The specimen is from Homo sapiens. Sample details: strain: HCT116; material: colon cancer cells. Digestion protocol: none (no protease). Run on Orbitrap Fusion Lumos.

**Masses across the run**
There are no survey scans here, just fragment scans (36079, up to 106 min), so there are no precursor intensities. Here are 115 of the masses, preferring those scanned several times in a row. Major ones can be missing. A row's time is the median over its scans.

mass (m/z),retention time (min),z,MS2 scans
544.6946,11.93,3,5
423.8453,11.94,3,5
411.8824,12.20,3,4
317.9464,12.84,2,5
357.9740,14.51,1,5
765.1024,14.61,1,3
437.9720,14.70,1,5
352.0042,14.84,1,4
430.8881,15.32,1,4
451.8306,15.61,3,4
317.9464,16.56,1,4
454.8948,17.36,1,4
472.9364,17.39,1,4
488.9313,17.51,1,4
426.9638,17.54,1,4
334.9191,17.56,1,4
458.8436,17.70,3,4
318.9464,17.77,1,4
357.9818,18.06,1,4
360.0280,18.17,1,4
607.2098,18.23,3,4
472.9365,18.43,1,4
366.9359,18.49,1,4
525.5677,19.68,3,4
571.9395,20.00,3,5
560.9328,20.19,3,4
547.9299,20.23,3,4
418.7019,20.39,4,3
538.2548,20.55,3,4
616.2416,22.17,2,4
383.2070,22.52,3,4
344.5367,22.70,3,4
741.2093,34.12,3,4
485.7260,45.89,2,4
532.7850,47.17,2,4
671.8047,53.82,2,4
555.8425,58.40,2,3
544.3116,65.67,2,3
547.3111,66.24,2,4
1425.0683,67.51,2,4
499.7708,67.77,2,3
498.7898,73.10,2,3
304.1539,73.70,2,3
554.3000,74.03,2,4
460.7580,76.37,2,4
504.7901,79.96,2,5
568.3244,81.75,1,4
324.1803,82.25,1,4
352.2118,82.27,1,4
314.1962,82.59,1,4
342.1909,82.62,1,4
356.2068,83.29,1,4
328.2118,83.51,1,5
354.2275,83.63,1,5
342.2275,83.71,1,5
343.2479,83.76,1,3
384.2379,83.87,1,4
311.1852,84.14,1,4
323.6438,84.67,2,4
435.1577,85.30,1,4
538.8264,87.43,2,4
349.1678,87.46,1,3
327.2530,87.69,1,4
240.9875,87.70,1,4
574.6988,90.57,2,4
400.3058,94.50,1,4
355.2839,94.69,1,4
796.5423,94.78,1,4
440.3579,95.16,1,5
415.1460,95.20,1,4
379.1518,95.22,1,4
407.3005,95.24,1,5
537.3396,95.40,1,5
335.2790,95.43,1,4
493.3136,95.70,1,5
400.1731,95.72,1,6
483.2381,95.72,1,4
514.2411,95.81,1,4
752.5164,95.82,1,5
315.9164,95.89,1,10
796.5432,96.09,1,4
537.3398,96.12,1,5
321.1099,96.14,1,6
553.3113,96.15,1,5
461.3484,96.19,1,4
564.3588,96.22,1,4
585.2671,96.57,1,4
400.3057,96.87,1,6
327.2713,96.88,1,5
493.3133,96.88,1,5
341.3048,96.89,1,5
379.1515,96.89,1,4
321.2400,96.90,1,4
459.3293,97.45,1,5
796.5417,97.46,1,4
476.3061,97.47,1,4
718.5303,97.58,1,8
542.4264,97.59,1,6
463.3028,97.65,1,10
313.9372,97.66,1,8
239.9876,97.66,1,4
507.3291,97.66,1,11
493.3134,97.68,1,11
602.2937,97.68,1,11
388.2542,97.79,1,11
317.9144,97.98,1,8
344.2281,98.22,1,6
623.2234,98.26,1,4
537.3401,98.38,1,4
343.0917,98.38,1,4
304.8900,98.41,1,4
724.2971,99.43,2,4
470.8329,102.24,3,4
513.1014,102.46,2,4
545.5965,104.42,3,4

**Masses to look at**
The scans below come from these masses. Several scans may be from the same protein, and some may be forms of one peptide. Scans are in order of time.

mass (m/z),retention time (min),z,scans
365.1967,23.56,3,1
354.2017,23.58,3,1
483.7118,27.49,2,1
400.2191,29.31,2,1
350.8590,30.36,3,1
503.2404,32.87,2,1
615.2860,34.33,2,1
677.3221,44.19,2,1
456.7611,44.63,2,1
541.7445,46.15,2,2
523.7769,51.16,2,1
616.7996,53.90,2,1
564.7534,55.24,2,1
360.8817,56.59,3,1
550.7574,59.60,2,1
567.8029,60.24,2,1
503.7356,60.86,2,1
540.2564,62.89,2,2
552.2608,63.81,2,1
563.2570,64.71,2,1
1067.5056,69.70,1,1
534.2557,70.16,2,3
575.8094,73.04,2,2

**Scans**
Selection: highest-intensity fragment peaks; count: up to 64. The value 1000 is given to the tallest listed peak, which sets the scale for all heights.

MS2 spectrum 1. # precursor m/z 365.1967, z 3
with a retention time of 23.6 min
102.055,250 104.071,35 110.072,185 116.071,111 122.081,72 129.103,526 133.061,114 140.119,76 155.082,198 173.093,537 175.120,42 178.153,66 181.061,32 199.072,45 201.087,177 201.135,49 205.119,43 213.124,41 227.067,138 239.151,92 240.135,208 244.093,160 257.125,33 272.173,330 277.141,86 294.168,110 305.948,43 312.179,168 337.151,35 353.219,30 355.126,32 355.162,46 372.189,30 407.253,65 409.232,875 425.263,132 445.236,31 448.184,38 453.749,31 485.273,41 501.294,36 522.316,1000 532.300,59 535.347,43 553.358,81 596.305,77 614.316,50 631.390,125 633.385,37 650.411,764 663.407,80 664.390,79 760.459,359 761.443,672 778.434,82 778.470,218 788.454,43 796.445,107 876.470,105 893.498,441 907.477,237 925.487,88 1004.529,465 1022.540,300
Ranking:
* AEDQKIHRP: very strong, 99%
Protein: CUE domain-containing protein 2 (CUEDC2, Q9H467)
Peaks accounted for:
mz,ion
102.055,immonium E
110.072,immonium H
116.071,y(1)
173.093,a(2)
201.087,b(2)
205.119,y(3)(2+)
244.093,int DQ
272.173,y(2)
294.168,int HR
372.189,int DQK
407.253,int IHR
409.232,y(3)
485.273,int DQKI
522.316,y(4)
535.347,int KIHR
633.385,y(5)-17
650.411,y(5)
761.443,y(6)-17
778.470,y(6)
876.470,y(7)-17
893.498,y(7)
1004.529,y(8)-18
1022.540,y(8)

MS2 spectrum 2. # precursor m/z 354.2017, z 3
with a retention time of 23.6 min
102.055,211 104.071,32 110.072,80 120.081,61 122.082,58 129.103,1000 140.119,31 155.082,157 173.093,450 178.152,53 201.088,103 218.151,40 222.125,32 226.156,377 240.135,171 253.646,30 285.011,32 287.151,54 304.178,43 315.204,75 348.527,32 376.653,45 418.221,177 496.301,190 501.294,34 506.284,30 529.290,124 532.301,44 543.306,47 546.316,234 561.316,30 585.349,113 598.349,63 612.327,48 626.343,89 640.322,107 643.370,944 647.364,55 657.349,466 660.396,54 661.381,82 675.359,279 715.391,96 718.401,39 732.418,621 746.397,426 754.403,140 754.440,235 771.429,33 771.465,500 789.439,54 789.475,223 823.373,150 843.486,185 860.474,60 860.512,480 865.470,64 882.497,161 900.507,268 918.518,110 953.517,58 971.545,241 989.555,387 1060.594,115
Ranking:
* AEKFRNPKA: very strong, 99%
Protein: Caspase recruitment domain-containing protein 19 (CARD19, Q96LW7)
Peaks accounted for:
mz,ion
102.055,immonium E
120.081,immonium F
173.093,a(2)
201.088,b(2)
218.151,y(2)
315.204,y(3)
348.527,parent-17(3+)
418.221,int FRN
496.301,int RNPK
546.316,int KFRN
561.316,int EKFR
585.349,y(5)
715.391,y(6)-17
718.401,a(6)
732.418,y(6)
746.397,b(6)
843.486,y(7)-17
860.512,y(7)
971.545,b(8)
989.555,y(8)
1060.594,parent

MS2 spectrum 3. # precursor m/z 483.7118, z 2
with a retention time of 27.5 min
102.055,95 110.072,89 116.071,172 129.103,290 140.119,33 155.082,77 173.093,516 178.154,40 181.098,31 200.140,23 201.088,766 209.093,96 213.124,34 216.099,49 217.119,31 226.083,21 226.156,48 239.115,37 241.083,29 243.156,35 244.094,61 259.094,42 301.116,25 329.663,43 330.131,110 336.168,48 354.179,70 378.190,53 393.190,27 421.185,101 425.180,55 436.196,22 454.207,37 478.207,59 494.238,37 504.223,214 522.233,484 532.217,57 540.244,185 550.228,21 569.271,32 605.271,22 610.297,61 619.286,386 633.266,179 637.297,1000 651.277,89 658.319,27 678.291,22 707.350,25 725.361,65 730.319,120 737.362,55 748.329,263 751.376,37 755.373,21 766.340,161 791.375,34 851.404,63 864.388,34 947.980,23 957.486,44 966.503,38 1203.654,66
Ranking:
* AEEPGEHTP: very strong, 99%
Protein: Major facilitator superfamily domain-containing protein 12 (MFSD12, Q6NUT3)
Peaks accounted for:
mz,ion
102.055,immonium E
110.072,immonium H
116.071,y(1)
155.082,int PG
173.093,a(2)
201.088,b(2)
217.119,y(2)
239.115,int HT
241.083,int EE-18
259.094,int EE
330.131,b(3)
336.168,y(3)-18
354.179,y(3)
421.185,int PGEH
425.180,int GEHT
522.233,y(5)-18
540.244,y(5)
619.286,y(6)-18
637.297,y(6)
748.329,y(7)-18
766.340,y(7)

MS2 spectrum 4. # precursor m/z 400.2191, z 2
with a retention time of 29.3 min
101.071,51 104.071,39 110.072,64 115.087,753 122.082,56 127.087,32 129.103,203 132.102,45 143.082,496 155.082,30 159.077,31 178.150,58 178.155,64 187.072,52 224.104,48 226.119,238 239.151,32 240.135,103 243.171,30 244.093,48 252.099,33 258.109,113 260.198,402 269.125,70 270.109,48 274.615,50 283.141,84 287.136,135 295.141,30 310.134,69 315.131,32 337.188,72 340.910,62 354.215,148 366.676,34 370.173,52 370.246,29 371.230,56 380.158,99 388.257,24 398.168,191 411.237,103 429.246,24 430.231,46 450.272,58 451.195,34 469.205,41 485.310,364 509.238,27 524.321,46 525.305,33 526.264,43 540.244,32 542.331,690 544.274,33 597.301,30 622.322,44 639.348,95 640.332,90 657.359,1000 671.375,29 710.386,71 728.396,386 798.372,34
Ranking:
* AADGPQKL: very strong, 99%
Protein: Ribosomal RNA small subunit methyltransferase NEP1 (EMG1, Q92979)
Peaks accounted for:
mz,ion
101.071,immonium Q
115.087,a(2)
127.087,int GP-28
132.102,y(1)
143.082,b(2)
155.082,int GP
159.077,int AD-28
187.072,int AD
226.119,int PQ
243.171,y(2)-17
244.093,int ADG
258.109,b(3)
260.198,y(2)
270.109,int DGP
283.141,int GPQ
287.136,a(4)
315.131,b(4)
354.215,int PQK
370.246,y(3)-18
371.230,y(3)-17
388.257,y(3)
398.168,int DGPQ
411.237,int GPQK
485.310,y(4)
525.305,y(5)-17
540.244,b(6)
542.331,y(5)
639.348,y(6)-18
640.332,y(6)-17
657.359,y(6)
710.386,y(7)-18
728.396,y(7)

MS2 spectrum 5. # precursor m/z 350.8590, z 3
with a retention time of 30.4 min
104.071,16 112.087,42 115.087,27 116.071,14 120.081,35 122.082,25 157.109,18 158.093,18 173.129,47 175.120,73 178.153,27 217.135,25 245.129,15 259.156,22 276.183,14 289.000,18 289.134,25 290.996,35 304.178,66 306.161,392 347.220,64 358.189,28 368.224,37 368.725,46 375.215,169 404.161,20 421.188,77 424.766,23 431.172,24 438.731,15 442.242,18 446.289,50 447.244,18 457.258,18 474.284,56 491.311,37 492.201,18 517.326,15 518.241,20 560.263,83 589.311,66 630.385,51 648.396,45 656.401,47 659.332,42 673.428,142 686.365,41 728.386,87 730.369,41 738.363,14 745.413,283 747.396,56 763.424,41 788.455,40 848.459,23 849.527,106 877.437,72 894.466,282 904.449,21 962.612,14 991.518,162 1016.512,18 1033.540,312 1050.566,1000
Ranking:
* RFAVRDMR: very strong, 99%
Protein: Elongation factor 1-alpha 1 (EEF1A1, P68104) (or a close relative)
Peaks accounted for:
mz,ion
112.087,immonium R-17
120.081,immonium F
157.109,y(1)-18
158.093,y(1)-17
175.120,y(1)
276.183,a(2)
289.134,y(2)-17
304.178,b(2)
306.161,y(2)
347.220,a(3)
358.189,b(3)-17
375.215,b(3)
404.161,y(3)-17
421.188,y(3)
438.731,b(7)(2+)
442.242,int AVRD
446.289,a(4)
457.258,b(4)-17
474.284,b(4)
560.263,y(4)-17
630.385,b(5)
659.332,y(5)-17
728.386,b(6)-17
730.369,y(6)-17
745.413,b(6)
747.396,y(6)
877.437,y(7)-17
894.466,y(7)
1050.566,parent

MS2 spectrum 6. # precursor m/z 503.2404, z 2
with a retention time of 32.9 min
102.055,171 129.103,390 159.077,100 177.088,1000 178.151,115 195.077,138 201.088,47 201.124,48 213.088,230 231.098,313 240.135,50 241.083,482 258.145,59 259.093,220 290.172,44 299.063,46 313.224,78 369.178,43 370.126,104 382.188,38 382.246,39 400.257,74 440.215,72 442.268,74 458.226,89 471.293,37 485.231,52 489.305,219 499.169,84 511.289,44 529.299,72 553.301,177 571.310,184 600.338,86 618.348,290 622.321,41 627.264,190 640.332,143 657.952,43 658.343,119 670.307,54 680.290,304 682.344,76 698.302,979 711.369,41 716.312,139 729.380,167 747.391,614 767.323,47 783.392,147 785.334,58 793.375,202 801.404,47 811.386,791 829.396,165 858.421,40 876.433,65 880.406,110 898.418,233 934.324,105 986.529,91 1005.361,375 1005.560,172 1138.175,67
Ranking:
* EEEEKALSA: very strong, 99%
Protein: Protein MAK16 homolog (MAK16, Q9BXY0)
Peaks accounted for:
mz,ion
102.055,a(1)
159.077,y(2)-18
177.088,y(2)
201.124,int LS
231.098,a(2)
240.135,int EK-18
241.083,b(2)-18
258.145,int EK
259.093,b(2)
290.172,y(3)
313.224,int KAL
370.126,b(3)-18
400.257,int KALS
442.268,int EKAL
458.226,int EEKA
471.293,y(5)-18
489.305,y(5)
499.169,b(4)-18
600.338,y(6)-18
618.348,y(6)
627.264,b(5)-18
698.302,b(6)-18
716.312,b(6)
729.380,y(7)-18
747.391,y(7)
801.404,a(7)
811.386,b(7)-18
829.396,b(7)
858.421,y(8)-18
876.433,y(8)
898.418,b(8)-18

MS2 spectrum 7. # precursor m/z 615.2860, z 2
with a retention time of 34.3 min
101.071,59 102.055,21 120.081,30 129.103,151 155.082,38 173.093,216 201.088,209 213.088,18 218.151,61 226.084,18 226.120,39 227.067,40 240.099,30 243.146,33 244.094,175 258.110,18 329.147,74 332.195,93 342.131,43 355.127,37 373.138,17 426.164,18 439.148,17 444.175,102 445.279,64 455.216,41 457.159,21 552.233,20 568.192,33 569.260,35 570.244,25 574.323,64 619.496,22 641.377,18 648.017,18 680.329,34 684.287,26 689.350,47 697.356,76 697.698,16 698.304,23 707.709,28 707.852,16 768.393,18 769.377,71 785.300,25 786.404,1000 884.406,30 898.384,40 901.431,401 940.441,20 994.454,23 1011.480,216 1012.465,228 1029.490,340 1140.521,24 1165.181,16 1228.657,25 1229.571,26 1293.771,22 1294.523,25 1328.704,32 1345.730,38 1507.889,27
Ranking:
* AEQDPDELNKA: very strong, 99%
Protein: Zona pellucida sperm-binding protein 3 (ZP3, P21754) (or a close relative)
Peaks accounted for:
mz,ion
101.071,immonium Q
102.055,immonium E
173.093,a(2)
201.088,b(2)
213.088,int DP
218.151,y(2)
240.099,int EQ-18
243.146,int NK
244.094,int QD
258.110,int EQ
329.147,b(3)
332.195,y(3)
342.131,int PDE
355.127,int EQD-18
373.138,int EQD
426.164,b(4)-18
444.175,b(4)
445.279,y(4)
455.216,int PDEL
457.159,int DPDE
569.260,int PDELN
574.323,y(5)
689.350,y(6)
697.356,int PDELNK
768.393,y(7)-18
769.377,y(7)-17
785.300,b(7)
786.404,y(7)
884.406,y(8)-17
898.384,b(8)
901.431,y(8)
1011.480,y(9)-18
1012.465,y(9)-17
1029.490,y(9)
1140.521,b(10)
1229.571,parent

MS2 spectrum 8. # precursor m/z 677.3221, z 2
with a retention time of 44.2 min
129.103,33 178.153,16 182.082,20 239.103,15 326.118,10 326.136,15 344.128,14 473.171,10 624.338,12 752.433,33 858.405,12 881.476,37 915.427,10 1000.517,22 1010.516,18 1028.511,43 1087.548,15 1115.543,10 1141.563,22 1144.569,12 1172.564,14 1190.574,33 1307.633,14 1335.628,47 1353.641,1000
Ranking:
* (pyro)-QTMEEKKGISGY: very strong, 99%
Protein: Intraflagellar transport protein 81 homolog (IFT81, Q8WYA0)
Peaks accounted for:
mz,ion
182.082,y(1)
239.103,y(2)
326.118,b(3)-18
326.136,y(3)
344.128,b(3)
473.171,b(4)
624.338,y(6)
752.433,y(7)
858.405,b(7)
881.476,y(8)
915.427,b(8)
1000.517,a(9)
1010.516,y(9)
1028.511,b(9)
1087.548,a(10)
1115.543,b(10)
1141.563,y(10)
1144.569,a(11)
1172.564,b(11)
1353.641,parent

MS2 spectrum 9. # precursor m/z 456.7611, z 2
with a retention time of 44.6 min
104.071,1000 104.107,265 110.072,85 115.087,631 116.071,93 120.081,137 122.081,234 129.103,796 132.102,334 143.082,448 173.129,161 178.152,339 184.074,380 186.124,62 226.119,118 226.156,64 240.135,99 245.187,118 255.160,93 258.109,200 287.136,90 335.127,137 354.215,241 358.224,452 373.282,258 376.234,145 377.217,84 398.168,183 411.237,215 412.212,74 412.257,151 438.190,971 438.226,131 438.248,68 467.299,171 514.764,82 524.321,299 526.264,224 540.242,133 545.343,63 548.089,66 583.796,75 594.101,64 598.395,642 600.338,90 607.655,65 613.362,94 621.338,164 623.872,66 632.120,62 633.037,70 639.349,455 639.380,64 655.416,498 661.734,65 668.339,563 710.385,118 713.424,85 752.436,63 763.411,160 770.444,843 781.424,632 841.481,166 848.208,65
Relative to scan 4, this peptide measures about 113.08 Da heavier. Recurring here: that scan's b(2), b(3), b(6) and y(1). Moved by the same mass: scan 4's y(2) to 373.282 (y(3) here), y(4) to 598.395 (y(5) here), y(5) to 655.416 (y(6) here), y(6) to 770.444 (y(7) here), y(7) to 841.481 (y(8) here).
Ranking:
* AADGPQKLL: very strong, 99%
Protein: Ribosomal RNA small subunit methyltransferase NEP1 (EMG1, Q92979)
Peaks accounted for:
mz,ion
115.087,a(2)
132.102,y(1)
143.082,b(2)
245.187,y(2)
258.109,b(3)
354.215,int PQK
373.282,y(3)
398.168,int DGPQ
411.237,int GPQK
467.299,int PQKL
540.242,b(6)
598.395,y(5)
655.416,y(6)
668.339,b(7)
752.436,y(7)-18
763.411,b(8)-18
770.444,y(7)
781.424,b(8)
841.481,y(8)

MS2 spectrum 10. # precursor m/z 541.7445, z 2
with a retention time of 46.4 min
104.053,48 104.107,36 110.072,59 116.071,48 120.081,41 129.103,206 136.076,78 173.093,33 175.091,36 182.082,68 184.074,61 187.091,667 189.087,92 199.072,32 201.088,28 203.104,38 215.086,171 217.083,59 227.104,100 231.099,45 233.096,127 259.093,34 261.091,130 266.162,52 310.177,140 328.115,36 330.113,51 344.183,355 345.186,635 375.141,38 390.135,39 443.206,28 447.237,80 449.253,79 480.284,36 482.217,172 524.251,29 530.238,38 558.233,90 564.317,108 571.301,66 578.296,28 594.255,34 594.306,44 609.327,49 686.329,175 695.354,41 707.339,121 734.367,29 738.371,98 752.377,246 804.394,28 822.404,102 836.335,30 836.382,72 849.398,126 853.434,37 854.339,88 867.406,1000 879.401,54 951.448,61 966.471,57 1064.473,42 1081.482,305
Ranking:
* MEEEPTHLP: strong, 90%
Protein: ATP-binding cassette sub-family A member 2 (ABCA2, Q9BZC7)
Peaks accounted for:
mz,ion
104.053,immonium M
110.072,immonium H
116.071,y(1)
233.096,a(2)
261.091,b(2)
390.135,b(3)
449.253,y(4)-18
564.317,y(5)
804.394,y(7)-18
822.404,y(7)
836.335,b(7)-18
854.339,b(7)
951.448,y(8)

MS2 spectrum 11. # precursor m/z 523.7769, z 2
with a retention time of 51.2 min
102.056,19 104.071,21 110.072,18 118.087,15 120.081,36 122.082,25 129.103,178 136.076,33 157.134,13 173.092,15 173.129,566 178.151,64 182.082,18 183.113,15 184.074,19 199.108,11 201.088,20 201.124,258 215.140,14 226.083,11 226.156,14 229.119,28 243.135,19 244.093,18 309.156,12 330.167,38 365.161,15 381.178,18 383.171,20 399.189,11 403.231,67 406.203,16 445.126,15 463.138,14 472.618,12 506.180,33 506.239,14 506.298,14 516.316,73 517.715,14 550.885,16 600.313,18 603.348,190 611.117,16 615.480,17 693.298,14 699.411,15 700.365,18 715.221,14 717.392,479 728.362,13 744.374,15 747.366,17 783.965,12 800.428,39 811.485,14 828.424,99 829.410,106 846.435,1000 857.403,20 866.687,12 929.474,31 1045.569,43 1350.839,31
Ranking:
* SLENSLREV: very strong, 99%
Protein: Keratin, type I cytoskeletal 18 (KRT18, P05783) (or a close relative)
Peaks accounted for:
mz,ion
102.056,immonium E
118.087,y(1)
173.129,a(2)
183.113,b(2)-18
201.124,b(2)
215.140,int LE-28
226.083,int EN-18
229.119,y(2)-18
243.135,int LE
244.093,int EN
330.167,b(3)
403.231,y(3)
516.316,y(4)
603.348,y(5)
700.365,y(6)-17
717.392,y(6)
800.428,b(7)
828.424,y(7)-18
829.410,y(7)-17
846.435,y(7)
929.474,b(8)

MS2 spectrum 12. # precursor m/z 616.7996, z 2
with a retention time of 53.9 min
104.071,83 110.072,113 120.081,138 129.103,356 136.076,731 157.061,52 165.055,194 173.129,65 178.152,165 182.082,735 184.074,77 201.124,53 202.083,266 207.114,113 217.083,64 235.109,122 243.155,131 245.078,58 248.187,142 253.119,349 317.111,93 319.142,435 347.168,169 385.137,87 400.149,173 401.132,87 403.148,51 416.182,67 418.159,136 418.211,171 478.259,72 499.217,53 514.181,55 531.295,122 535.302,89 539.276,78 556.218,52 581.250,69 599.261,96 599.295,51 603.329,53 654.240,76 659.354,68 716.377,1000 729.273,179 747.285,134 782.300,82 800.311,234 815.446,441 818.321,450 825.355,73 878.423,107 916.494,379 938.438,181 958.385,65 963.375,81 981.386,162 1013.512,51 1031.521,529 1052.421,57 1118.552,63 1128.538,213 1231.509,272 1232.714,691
Ranking:
* NSDTVGQIVHY: very strong, 99%
Protein: RELT-like protein 1 (RELL1, Q8IUW5)
Peaks accounted for:
mz,ion
110.072,immonium H
136.076,immonium Y
173.129,int TV-28
182.082,y(1)
184.074,b(2)-18
201.124,int TV
202.083,b(2)
217.083,int DT
317.111,b(3)
319.142,y(2)
400.149,b(4)-18
401.132,b(4)-17
418.159,b(4)
418.211,y(3)
499.217,b(5)-18
531.295,y(4)
659.354,y(5)
716.377,y(6)
815.446,y(7)
916.494,y(8)
1013.512,y(9)-18
1031.521,y(9)
1118.552,y(10)

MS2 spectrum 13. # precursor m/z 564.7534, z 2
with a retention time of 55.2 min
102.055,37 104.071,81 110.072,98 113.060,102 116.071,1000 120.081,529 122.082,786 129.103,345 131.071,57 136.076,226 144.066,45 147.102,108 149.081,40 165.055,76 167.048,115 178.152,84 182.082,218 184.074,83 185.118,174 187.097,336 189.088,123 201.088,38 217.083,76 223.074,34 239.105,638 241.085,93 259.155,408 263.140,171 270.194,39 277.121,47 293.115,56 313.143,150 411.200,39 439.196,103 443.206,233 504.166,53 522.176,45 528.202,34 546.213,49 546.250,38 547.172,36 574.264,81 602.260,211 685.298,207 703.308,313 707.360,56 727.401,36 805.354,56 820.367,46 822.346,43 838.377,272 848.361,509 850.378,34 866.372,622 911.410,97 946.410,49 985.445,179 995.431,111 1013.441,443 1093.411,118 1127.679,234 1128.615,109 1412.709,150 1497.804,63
Ranking:
* AETHYTYFP: very strong, 99%
Protein: Upstream stimulatory factor 1 (USF1, P22415)
Peaks accounted for:
mz,ion
102.055,immonium E
110.072,immonium H
116.071,y(1)
120.081,immonium F
136.076,immonium Y
201.088,b(2)
263.140,y(2)
411.200,a(4)
439.196,b(4)
574.264,a(5)
602.260,b(5)
685.298,b(6)-18
703.308,b(6)
838.377,a(7)
848.361,b(7)-18
866.372,b(7)
985.445,a(8)
995.431,b(8)-18
1013.441,b(8)

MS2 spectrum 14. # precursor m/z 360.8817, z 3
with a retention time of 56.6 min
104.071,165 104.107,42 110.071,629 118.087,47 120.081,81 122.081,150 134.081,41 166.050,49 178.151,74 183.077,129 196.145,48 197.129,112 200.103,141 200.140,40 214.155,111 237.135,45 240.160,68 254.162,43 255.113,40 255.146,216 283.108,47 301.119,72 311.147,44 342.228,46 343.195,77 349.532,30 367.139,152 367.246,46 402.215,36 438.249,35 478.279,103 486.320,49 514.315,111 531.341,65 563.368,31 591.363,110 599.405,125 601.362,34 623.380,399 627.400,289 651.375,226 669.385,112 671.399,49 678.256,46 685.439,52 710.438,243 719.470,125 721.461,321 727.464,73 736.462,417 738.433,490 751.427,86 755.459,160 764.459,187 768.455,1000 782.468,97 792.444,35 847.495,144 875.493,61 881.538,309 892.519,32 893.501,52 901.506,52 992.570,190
Ranking:
* AQLPRIFHV: very strong, 99%
Protein: Phosphoenolpyruvate carboxykinase [GTP], mitochondrial (PCK2, Q16822)
Peaks accounted for:
mz,ion
110.071,immonium H
118.087,y(1)
120.081,immonium F
183.077,b(2)-17
200.103,b(2)
237.135,y(2)-18
255.146,y(2)
367.246,int LPR
402.215,y(3)
514.315,int PRIF
651.375,int PRIFH
671.399,y(5)
751.427,y(6)-17
768.455,y(6)
881.538,y(7)
992.570,y(8)-17

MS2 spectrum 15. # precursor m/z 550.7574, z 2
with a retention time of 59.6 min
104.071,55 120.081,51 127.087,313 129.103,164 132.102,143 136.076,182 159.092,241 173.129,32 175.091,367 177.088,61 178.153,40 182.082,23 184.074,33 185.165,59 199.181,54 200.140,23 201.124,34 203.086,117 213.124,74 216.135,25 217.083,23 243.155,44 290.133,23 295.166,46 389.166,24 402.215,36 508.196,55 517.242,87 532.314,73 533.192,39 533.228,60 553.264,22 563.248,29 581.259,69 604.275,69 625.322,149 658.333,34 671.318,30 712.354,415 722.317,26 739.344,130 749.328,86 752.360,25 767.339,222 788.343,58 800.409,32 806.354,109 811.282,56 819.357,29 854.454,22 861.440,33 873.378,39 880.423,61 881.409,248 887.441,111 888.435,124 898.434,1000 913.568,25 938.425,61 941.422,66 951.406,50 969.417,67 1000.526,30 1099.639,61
Ranking:
* AMWSKDSYL: very strong, 99%
Protein: U5 small nuclear ribonucleoprotein 200 kDa helicase (SNRNP200, O75643)
Peaks accounted for:
mz,ion
132.102,y(1)
136.076,immonium Y
159.092,immonium W
175.091,a(2)
203.086,b(2)
216.135,int SK
295.166,y(2)
389.166,b(3)
402.215,int WSK
517.242,int WSKD
625.322,y(5)
712.354,y(6)
788.343,b(7)-18
806.354,b(7)
880.423,y(7)-18
881.409,y(7)-17
898.434,y(7)
941.422,a(8)
951.406,b(8)-18
969.417,b(8)

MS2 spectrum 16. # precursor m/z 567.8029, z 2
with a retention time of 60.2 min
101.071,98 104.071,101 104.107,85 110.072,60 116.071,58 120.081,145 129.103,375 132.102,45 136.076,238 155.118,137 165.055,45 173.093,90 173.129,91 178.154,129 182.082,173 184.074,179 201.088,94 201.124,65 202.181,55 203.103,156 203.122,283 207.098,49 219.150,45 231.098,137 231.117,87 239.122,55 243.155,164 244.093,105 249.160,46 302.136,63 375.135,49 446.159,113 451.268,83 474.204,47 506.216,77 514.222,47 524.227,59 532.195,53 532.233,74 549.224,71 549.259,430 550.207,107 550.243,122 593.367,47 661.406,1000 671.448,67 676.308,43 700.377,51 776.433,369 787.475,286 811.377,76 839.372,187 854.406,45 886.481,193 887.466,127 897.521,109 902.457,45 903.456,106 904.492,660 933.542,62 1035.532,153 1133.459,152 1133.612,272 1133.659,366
Ranking:
* VMQDPIYRI: very strong, 99%
Protein: Carboxyl-terminal PDZ ligand of neuronal nitric oxide synthase protein (NOS1AP, O75052)
Peaks accounted for:
mz,ion
101.071,immonium Q
132.102,y(1)
136.076,immonium Y
203.122,a(2)
231.117,b(2)
375.135,int MQD
451.268,y(3)
474.204,b(4)
661.406,y(5)
776.433,y(6)
886.481,y(7)-18
887.466,y(7)-17
904.492,y(7)
1035.532,y(8)

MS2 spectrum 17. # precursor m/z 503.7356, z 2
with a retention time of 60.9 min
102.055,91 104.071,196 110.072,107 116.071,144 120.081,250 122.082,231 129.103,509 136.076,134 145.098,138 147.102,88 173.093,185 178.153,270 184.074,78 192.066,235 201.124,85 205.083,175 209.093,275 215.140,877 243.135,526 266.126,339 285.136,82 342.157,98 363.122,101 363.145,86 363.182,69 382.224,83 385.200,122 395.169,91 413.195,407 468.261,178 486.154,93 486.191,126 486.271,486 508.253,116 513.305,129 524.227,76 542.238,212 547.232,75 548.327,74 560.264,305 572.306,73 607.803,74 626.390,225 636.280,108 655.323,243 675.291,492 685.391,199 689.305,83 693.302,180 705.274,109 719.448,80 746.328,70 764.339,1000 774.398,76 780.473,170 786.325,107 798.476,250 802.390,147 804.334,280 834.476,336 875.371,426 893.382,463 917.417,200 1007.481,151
Ranking:
* LEAGHFFDA: very strong, 99%
Protein: Solute carrier family 26 member 6 (SLC26A6, Q9BXS9)
Peaks accounted for:
mz,ion
102.055,immonium E
110.072,immonium H
120.081,immonium F
205.083,y(2)
215.140,a(2)
243.135,b(2)
266.126,int AGH
342.157,int GHF
395.169,int EAGH
413.195,int AGHF
508.253,b(5)
547.232,int HFFD
636.280,y(5)
655.323,b(6)
675.291,y(6)-18
693.302,y(6)
746.328,y(7)-18
764.339,y(7)
774.398,a(7)
802.390,b(7)
875.371,y(8)-18
893.382,y(8)
917.417,b(8)

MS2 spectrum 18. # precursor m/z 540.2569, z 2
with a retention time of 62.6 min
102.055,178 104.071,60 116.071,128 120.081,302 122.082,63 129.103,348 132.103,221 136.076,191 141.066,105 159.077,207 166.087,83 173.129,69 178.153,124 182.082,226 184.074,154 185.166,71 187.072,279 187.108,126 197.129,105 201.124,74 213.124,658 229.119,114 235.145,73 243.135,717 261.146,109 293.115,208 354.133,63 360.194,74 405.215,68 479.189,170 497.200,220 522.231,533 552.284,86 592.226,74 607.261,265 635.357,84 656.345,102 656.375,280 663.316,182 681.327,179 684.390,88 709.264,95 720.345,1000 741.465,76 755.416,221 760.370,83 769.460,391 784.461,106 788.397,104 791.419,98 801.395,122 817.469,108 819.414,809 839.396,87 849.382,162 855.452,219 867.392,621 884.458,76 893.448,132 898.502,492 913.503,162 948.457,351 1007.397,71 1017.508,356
Ranking:
* GEEEFKFPP: very strong, 99%
Protein: ATP-dependent RNA helicase DDX1 (DDX1, Q92499)
Peaks accounted for:
mz,ion
102.055,immonium E
116.071,y(1)
120.081,immonium F
159.077,a(2)
187.072,b(2)
213.124,y(2)
360.194,y(3)
405.215,int EFK
552.284,int EFKF
592.226,b(5)
635.357,y(5)
839.396,a(7)
849.382,b(7)-18
867.392,b(7)
893.448,y(7)
Further peaks fit a co-eluting peptide: KM(ox)AEMLVEL, charge 2, m/z 540.28; its peaks: y(1) 132.103, y(2) 261.146, b(5) 607.261, b(6) 720.345, b(7) 819.414, b(8) 948.457

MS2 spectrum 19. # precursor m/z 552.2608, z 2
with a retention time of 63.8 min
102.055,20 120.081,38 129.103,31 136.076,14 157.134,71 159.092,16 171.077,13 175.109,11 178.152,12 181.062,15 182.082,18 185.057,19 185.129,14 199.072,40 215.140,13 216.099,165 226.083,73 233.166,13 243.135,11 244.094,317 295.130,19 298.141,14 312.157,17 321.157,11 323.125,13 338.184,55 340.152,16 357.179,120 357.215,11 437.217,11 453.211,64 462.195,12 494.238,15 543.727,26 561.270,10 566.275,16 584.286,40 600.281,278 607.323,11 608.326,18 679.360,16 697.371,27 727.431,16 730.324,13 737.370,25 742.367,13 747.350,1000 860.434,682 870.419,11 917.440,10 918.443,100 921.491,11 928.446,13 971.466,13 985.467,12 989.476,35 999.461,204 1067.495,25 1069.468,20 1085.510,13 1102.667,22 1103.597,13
Ranking:
* NEIFFDRY: very strong, 99%
Protein: DNA replication licensing factor MCM4 (MCM4, P33991)
Peaks accounted for:
mz,ion
102.055,immonium E
120.081,immonium F
136.076,immonium Y
182.082,y(1)
215.140,int EI-28
216.099,a(2)
226.083,b(2)-18
243.135,int EI
244.094,b(2)
321.157,y(2)-17
338.184,y(2)
340.152,b(3)-17
357.179,b(3)
453.211,y(3)
566.275,int FFDR
600.281,y(4)
730.324,y(5)-17
747.350,y(5)
860.434,y(6)
971.466,y(7)-18
989.476,y(7)

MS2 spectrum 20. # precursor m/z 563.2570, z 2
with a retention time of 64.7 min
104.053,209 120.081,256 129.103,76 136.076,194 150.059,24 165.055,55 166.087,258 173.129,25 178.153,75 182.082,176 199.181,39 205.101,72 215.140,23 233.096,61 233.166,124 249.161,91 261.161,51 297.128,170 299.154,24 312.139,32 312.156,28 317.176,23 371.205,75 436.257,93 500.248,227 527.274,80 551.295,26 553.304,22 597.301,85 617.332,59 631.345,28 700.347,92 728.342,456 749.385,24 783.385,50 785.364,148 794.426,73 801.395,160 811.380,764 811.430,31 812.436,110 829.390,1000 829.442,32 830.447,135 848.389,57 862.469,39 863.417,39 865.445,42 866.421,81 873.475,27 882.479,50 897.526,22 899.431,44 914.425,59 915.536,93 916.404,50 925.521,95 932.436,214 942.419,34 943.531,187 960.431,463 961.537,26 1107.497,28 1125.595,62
Ranking:
* RVDEPMTMF: very strong, 99%
Protein: CST complex subunit CTC1 (CTC1, Q2NKJ3)
Peaks accounted for:
mz,ion
104.053,immonium M
120.081,immonium F
166.087,y(1)
205.101,int MT-28
233.096,int MT
297.128,y(2)
299.154,b(5)(2+)
371.205,b(3)
500.248,b(4)
597.301,b(5)
700.347,a(6)
728.342,b(6)
801.395,a(7)
811.380,b(7)-18
829.390,b(7)
932.436,a(8)
942.419,b(8)-18
960.431,b(8)

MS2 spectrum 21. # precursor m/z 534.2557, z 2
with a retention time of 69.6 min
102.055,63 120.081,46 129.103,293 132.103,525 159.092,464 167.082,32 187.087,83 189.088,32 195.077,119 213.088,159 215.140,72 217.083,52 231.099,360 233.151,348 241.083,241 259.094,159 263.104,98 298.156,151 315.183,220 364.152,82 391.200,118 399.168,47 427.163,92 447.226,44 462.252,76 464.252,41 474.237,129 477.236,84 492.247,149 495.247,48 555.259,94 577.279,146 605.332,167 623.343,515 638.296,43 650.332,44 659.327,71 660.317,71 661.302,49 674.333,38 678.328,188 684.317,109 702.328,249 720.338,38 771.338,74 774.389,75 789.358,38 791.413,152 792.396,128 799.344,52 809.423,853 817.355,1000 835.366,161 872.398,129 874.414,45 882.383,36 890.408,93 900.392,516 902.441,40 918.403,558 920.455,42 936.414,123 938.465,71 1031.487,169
Ranking:
* EEWKFDTL: very strong, 99%
Protein: Eukaryotic initiation factor 4A-III (EIF4A3, P38919)
Peaks accounted for:
mz,ion
102.055,a(1)
120.081,immonium F
132.103,y(1)
159.092,immonium W
189.088,int DT-28
215.140,y(2)-18
217.083,int DT
231.099,a(2)
233.151,y(2)
241.083,b(2)-18
259.094,b(2)
263.104,int FD
315.183,int WK
364.152,int FDT
391.200,int KFD
427.163,b(3)-18
462.252,int WKF
477.236,y(4)-18
492.247,int KFDT
495.247,y(4)
555.259,b(4)-18
577.279,int WKFD
605.332,y(5)-18
623.343,y(5)
702.328,b(5)-18
720.338,b(5)
791.413,y(6)-18
792.396,y(6)-17
809.423,y(6)
817.355,b(6)-18
835.366,b(6)
918.403,b(7)-18
920.455,y(7)-18
936.414,b(7)
938.465,y(7)

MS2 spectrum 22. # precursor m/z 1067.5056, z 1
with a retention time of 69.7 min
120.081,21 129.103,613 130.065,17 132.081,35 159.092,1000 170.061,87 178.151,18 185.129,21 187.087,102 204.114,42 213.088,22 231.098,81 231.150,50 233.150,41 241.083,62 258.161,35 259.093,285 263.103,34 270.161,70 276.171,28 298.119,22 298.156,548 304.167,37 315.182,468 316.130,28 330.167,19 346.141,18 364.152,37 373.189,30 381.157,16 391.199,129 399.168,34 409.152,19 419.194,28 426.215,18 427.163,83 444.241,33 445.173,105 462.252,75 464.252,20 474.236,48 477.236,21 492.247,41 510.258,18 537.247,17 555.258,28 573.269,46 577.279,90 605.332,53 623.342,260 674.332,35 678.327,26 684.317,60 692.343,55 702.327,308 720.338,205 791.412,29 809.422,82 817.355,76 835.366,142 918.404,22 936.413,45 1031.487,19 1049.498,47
Same neutral mass as scan 21, in a different charge state and at about the same time. The peaks in common include that scan's b(2), b(5), b(6), b(7), y(2), y(5) and y(6).
Ranking:
* EEWKFDTL: very strong, 99%
Protein: Eukaryotic initiation factor 4A-III (EIF4A3, P38919)
Peaks accounted for:
mz,ion
120.081,immonium F
159.092,immonium W
231.098,a(2)
233.150,y(2)
259.093,b(2)
263.103,int FD
276.171,int KF
298.119,int EW-18
315.182,int WK
316.130,int EW
330.167,y(3)-18
346.141,int FDT-18
364.152,int FDT
391.199,int KFD
445.173,b(3)
462.252,int WKF
477.236,y(4)-18
492.247,int KFDT
555.258,b(4)-18
573.269,b(4)
577.279,int WKFD
605.332,y(5)-18
623.342,y(5)
692.343,a(5)
702.327,b(5)-18
720.338,b(5)
791.412,y(6)-18
809.422,y(6)
817.355,b(6)-18
835.366,b(6)
918.404,b(7)-18
936.413,b(7)
1049.498,parent-18

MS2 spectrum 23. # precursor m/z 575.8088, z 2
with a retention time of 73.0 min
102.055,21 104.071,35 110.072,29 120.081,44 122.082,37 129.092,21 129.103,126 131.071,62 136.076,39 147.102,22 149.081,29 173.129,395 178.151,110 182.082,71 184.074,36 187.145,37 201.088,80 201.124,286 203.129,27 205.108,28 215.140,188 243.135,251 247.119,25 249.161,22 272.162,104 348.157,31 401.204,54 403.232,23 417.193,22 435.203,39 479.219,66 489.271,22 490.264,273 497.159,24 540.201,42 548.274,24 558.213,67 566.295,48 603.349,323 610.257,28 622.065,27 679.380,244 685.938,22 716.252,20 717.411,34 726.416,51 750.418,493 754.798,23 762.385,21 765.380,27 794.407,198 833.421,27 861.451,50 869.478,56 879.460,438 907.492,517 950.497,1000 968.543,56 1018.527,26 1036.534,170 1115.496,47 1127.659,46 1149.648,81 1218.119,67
Ranking:
* SLAEFISERV: very strong, 99%
Protein: GPI-anchor transamidase component PIGU (PIGU, Q9H490)
Peaks accounted for:
mz,ion
102.055,immonium E
120.081,immonium F
173.129,a(2)
201.088,int AE
201.124,b(2)
272.162,b(3)
348.157,int AEF
401.204,b(4)
403.232,y(3)
490.264,y(4)
548.274,b(5)
603.349,y(5)
750.418,y(6)
861.451,y(7)-18
879.460,y(7)
950.497,y(8)

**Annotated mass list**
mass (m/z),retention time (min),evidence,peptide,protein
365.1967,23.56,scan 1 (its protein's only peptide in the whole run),AEDQKIHRP,CUEDC2 (rests on one peptide)
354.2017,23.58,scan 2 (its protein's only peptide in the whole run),AEKFRNPKA,CARD19 (rests on one peptide)
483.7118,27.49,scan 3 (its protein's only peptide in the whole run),AEEPGEHTP,MFSD12 (rests on one peptide)
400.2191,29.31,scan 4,AADGPQKL,EMG1
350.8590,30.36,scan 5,RFAVRDMR,EEF1A1 (or a close relative)
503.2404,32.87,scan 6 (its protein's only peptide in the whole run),EEEEKALSA,MAK16 (rests on one peptide)
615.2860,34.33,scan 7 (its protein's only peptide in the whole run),AEQDPDELNKA,ZP3 (or a close relative) (rests on one peptide)
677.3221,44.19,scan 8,(pyro)-QTMEEKKGISGY,IFT81
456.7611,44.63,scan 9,AADGPQKLL,EMG1
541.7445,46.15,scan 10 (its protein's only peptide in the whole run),MEEEPTHLP,ABCA2 (rests on one peptide)
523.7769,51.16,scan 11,SLENSLREV,KRT18 (or a close relative)
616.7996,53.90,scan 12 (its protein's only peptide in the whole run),NSDTVGQIVHY,RELL1 (rests on one peptide)
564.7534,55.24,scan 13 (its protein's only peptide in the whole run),AETHYTYFP,USF1 (rests on one peptide)
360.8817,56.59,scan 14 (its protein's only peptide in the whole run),AQLPRIFHV,PCK2 (rests on one peptide)
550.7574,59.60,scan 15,AMWSKDSYL,SNRNP200
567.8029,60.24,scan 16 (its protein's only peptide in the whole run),VMQDPIYRI,NOS1AP (rests on one peptide)
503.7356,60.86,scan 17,LEAGHFFDA,SLC26A6
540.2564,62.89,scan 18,GEEEFKFPP,DDX1
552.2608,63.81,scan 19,NEIFFDRY,MCM4
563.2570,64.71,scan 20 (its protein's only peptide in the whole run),RVDEPMTMF,CTC1 (rests on one peptide)
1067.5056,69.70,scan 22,EEWKFDTL,EIF4A3
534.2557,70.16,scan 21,EEWKFDTL,EIF4A3
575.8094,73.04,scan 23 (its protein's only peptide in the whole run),SLAEFISERV,PIGU (rests on one peptide)

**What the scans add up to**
- Scans 4 and 9: 2 peptides of Ribosomal RNA small subunit methyltransferase NEP1 (EMG1, Q92979). These scans cover residues 148-156 of its 244 residues.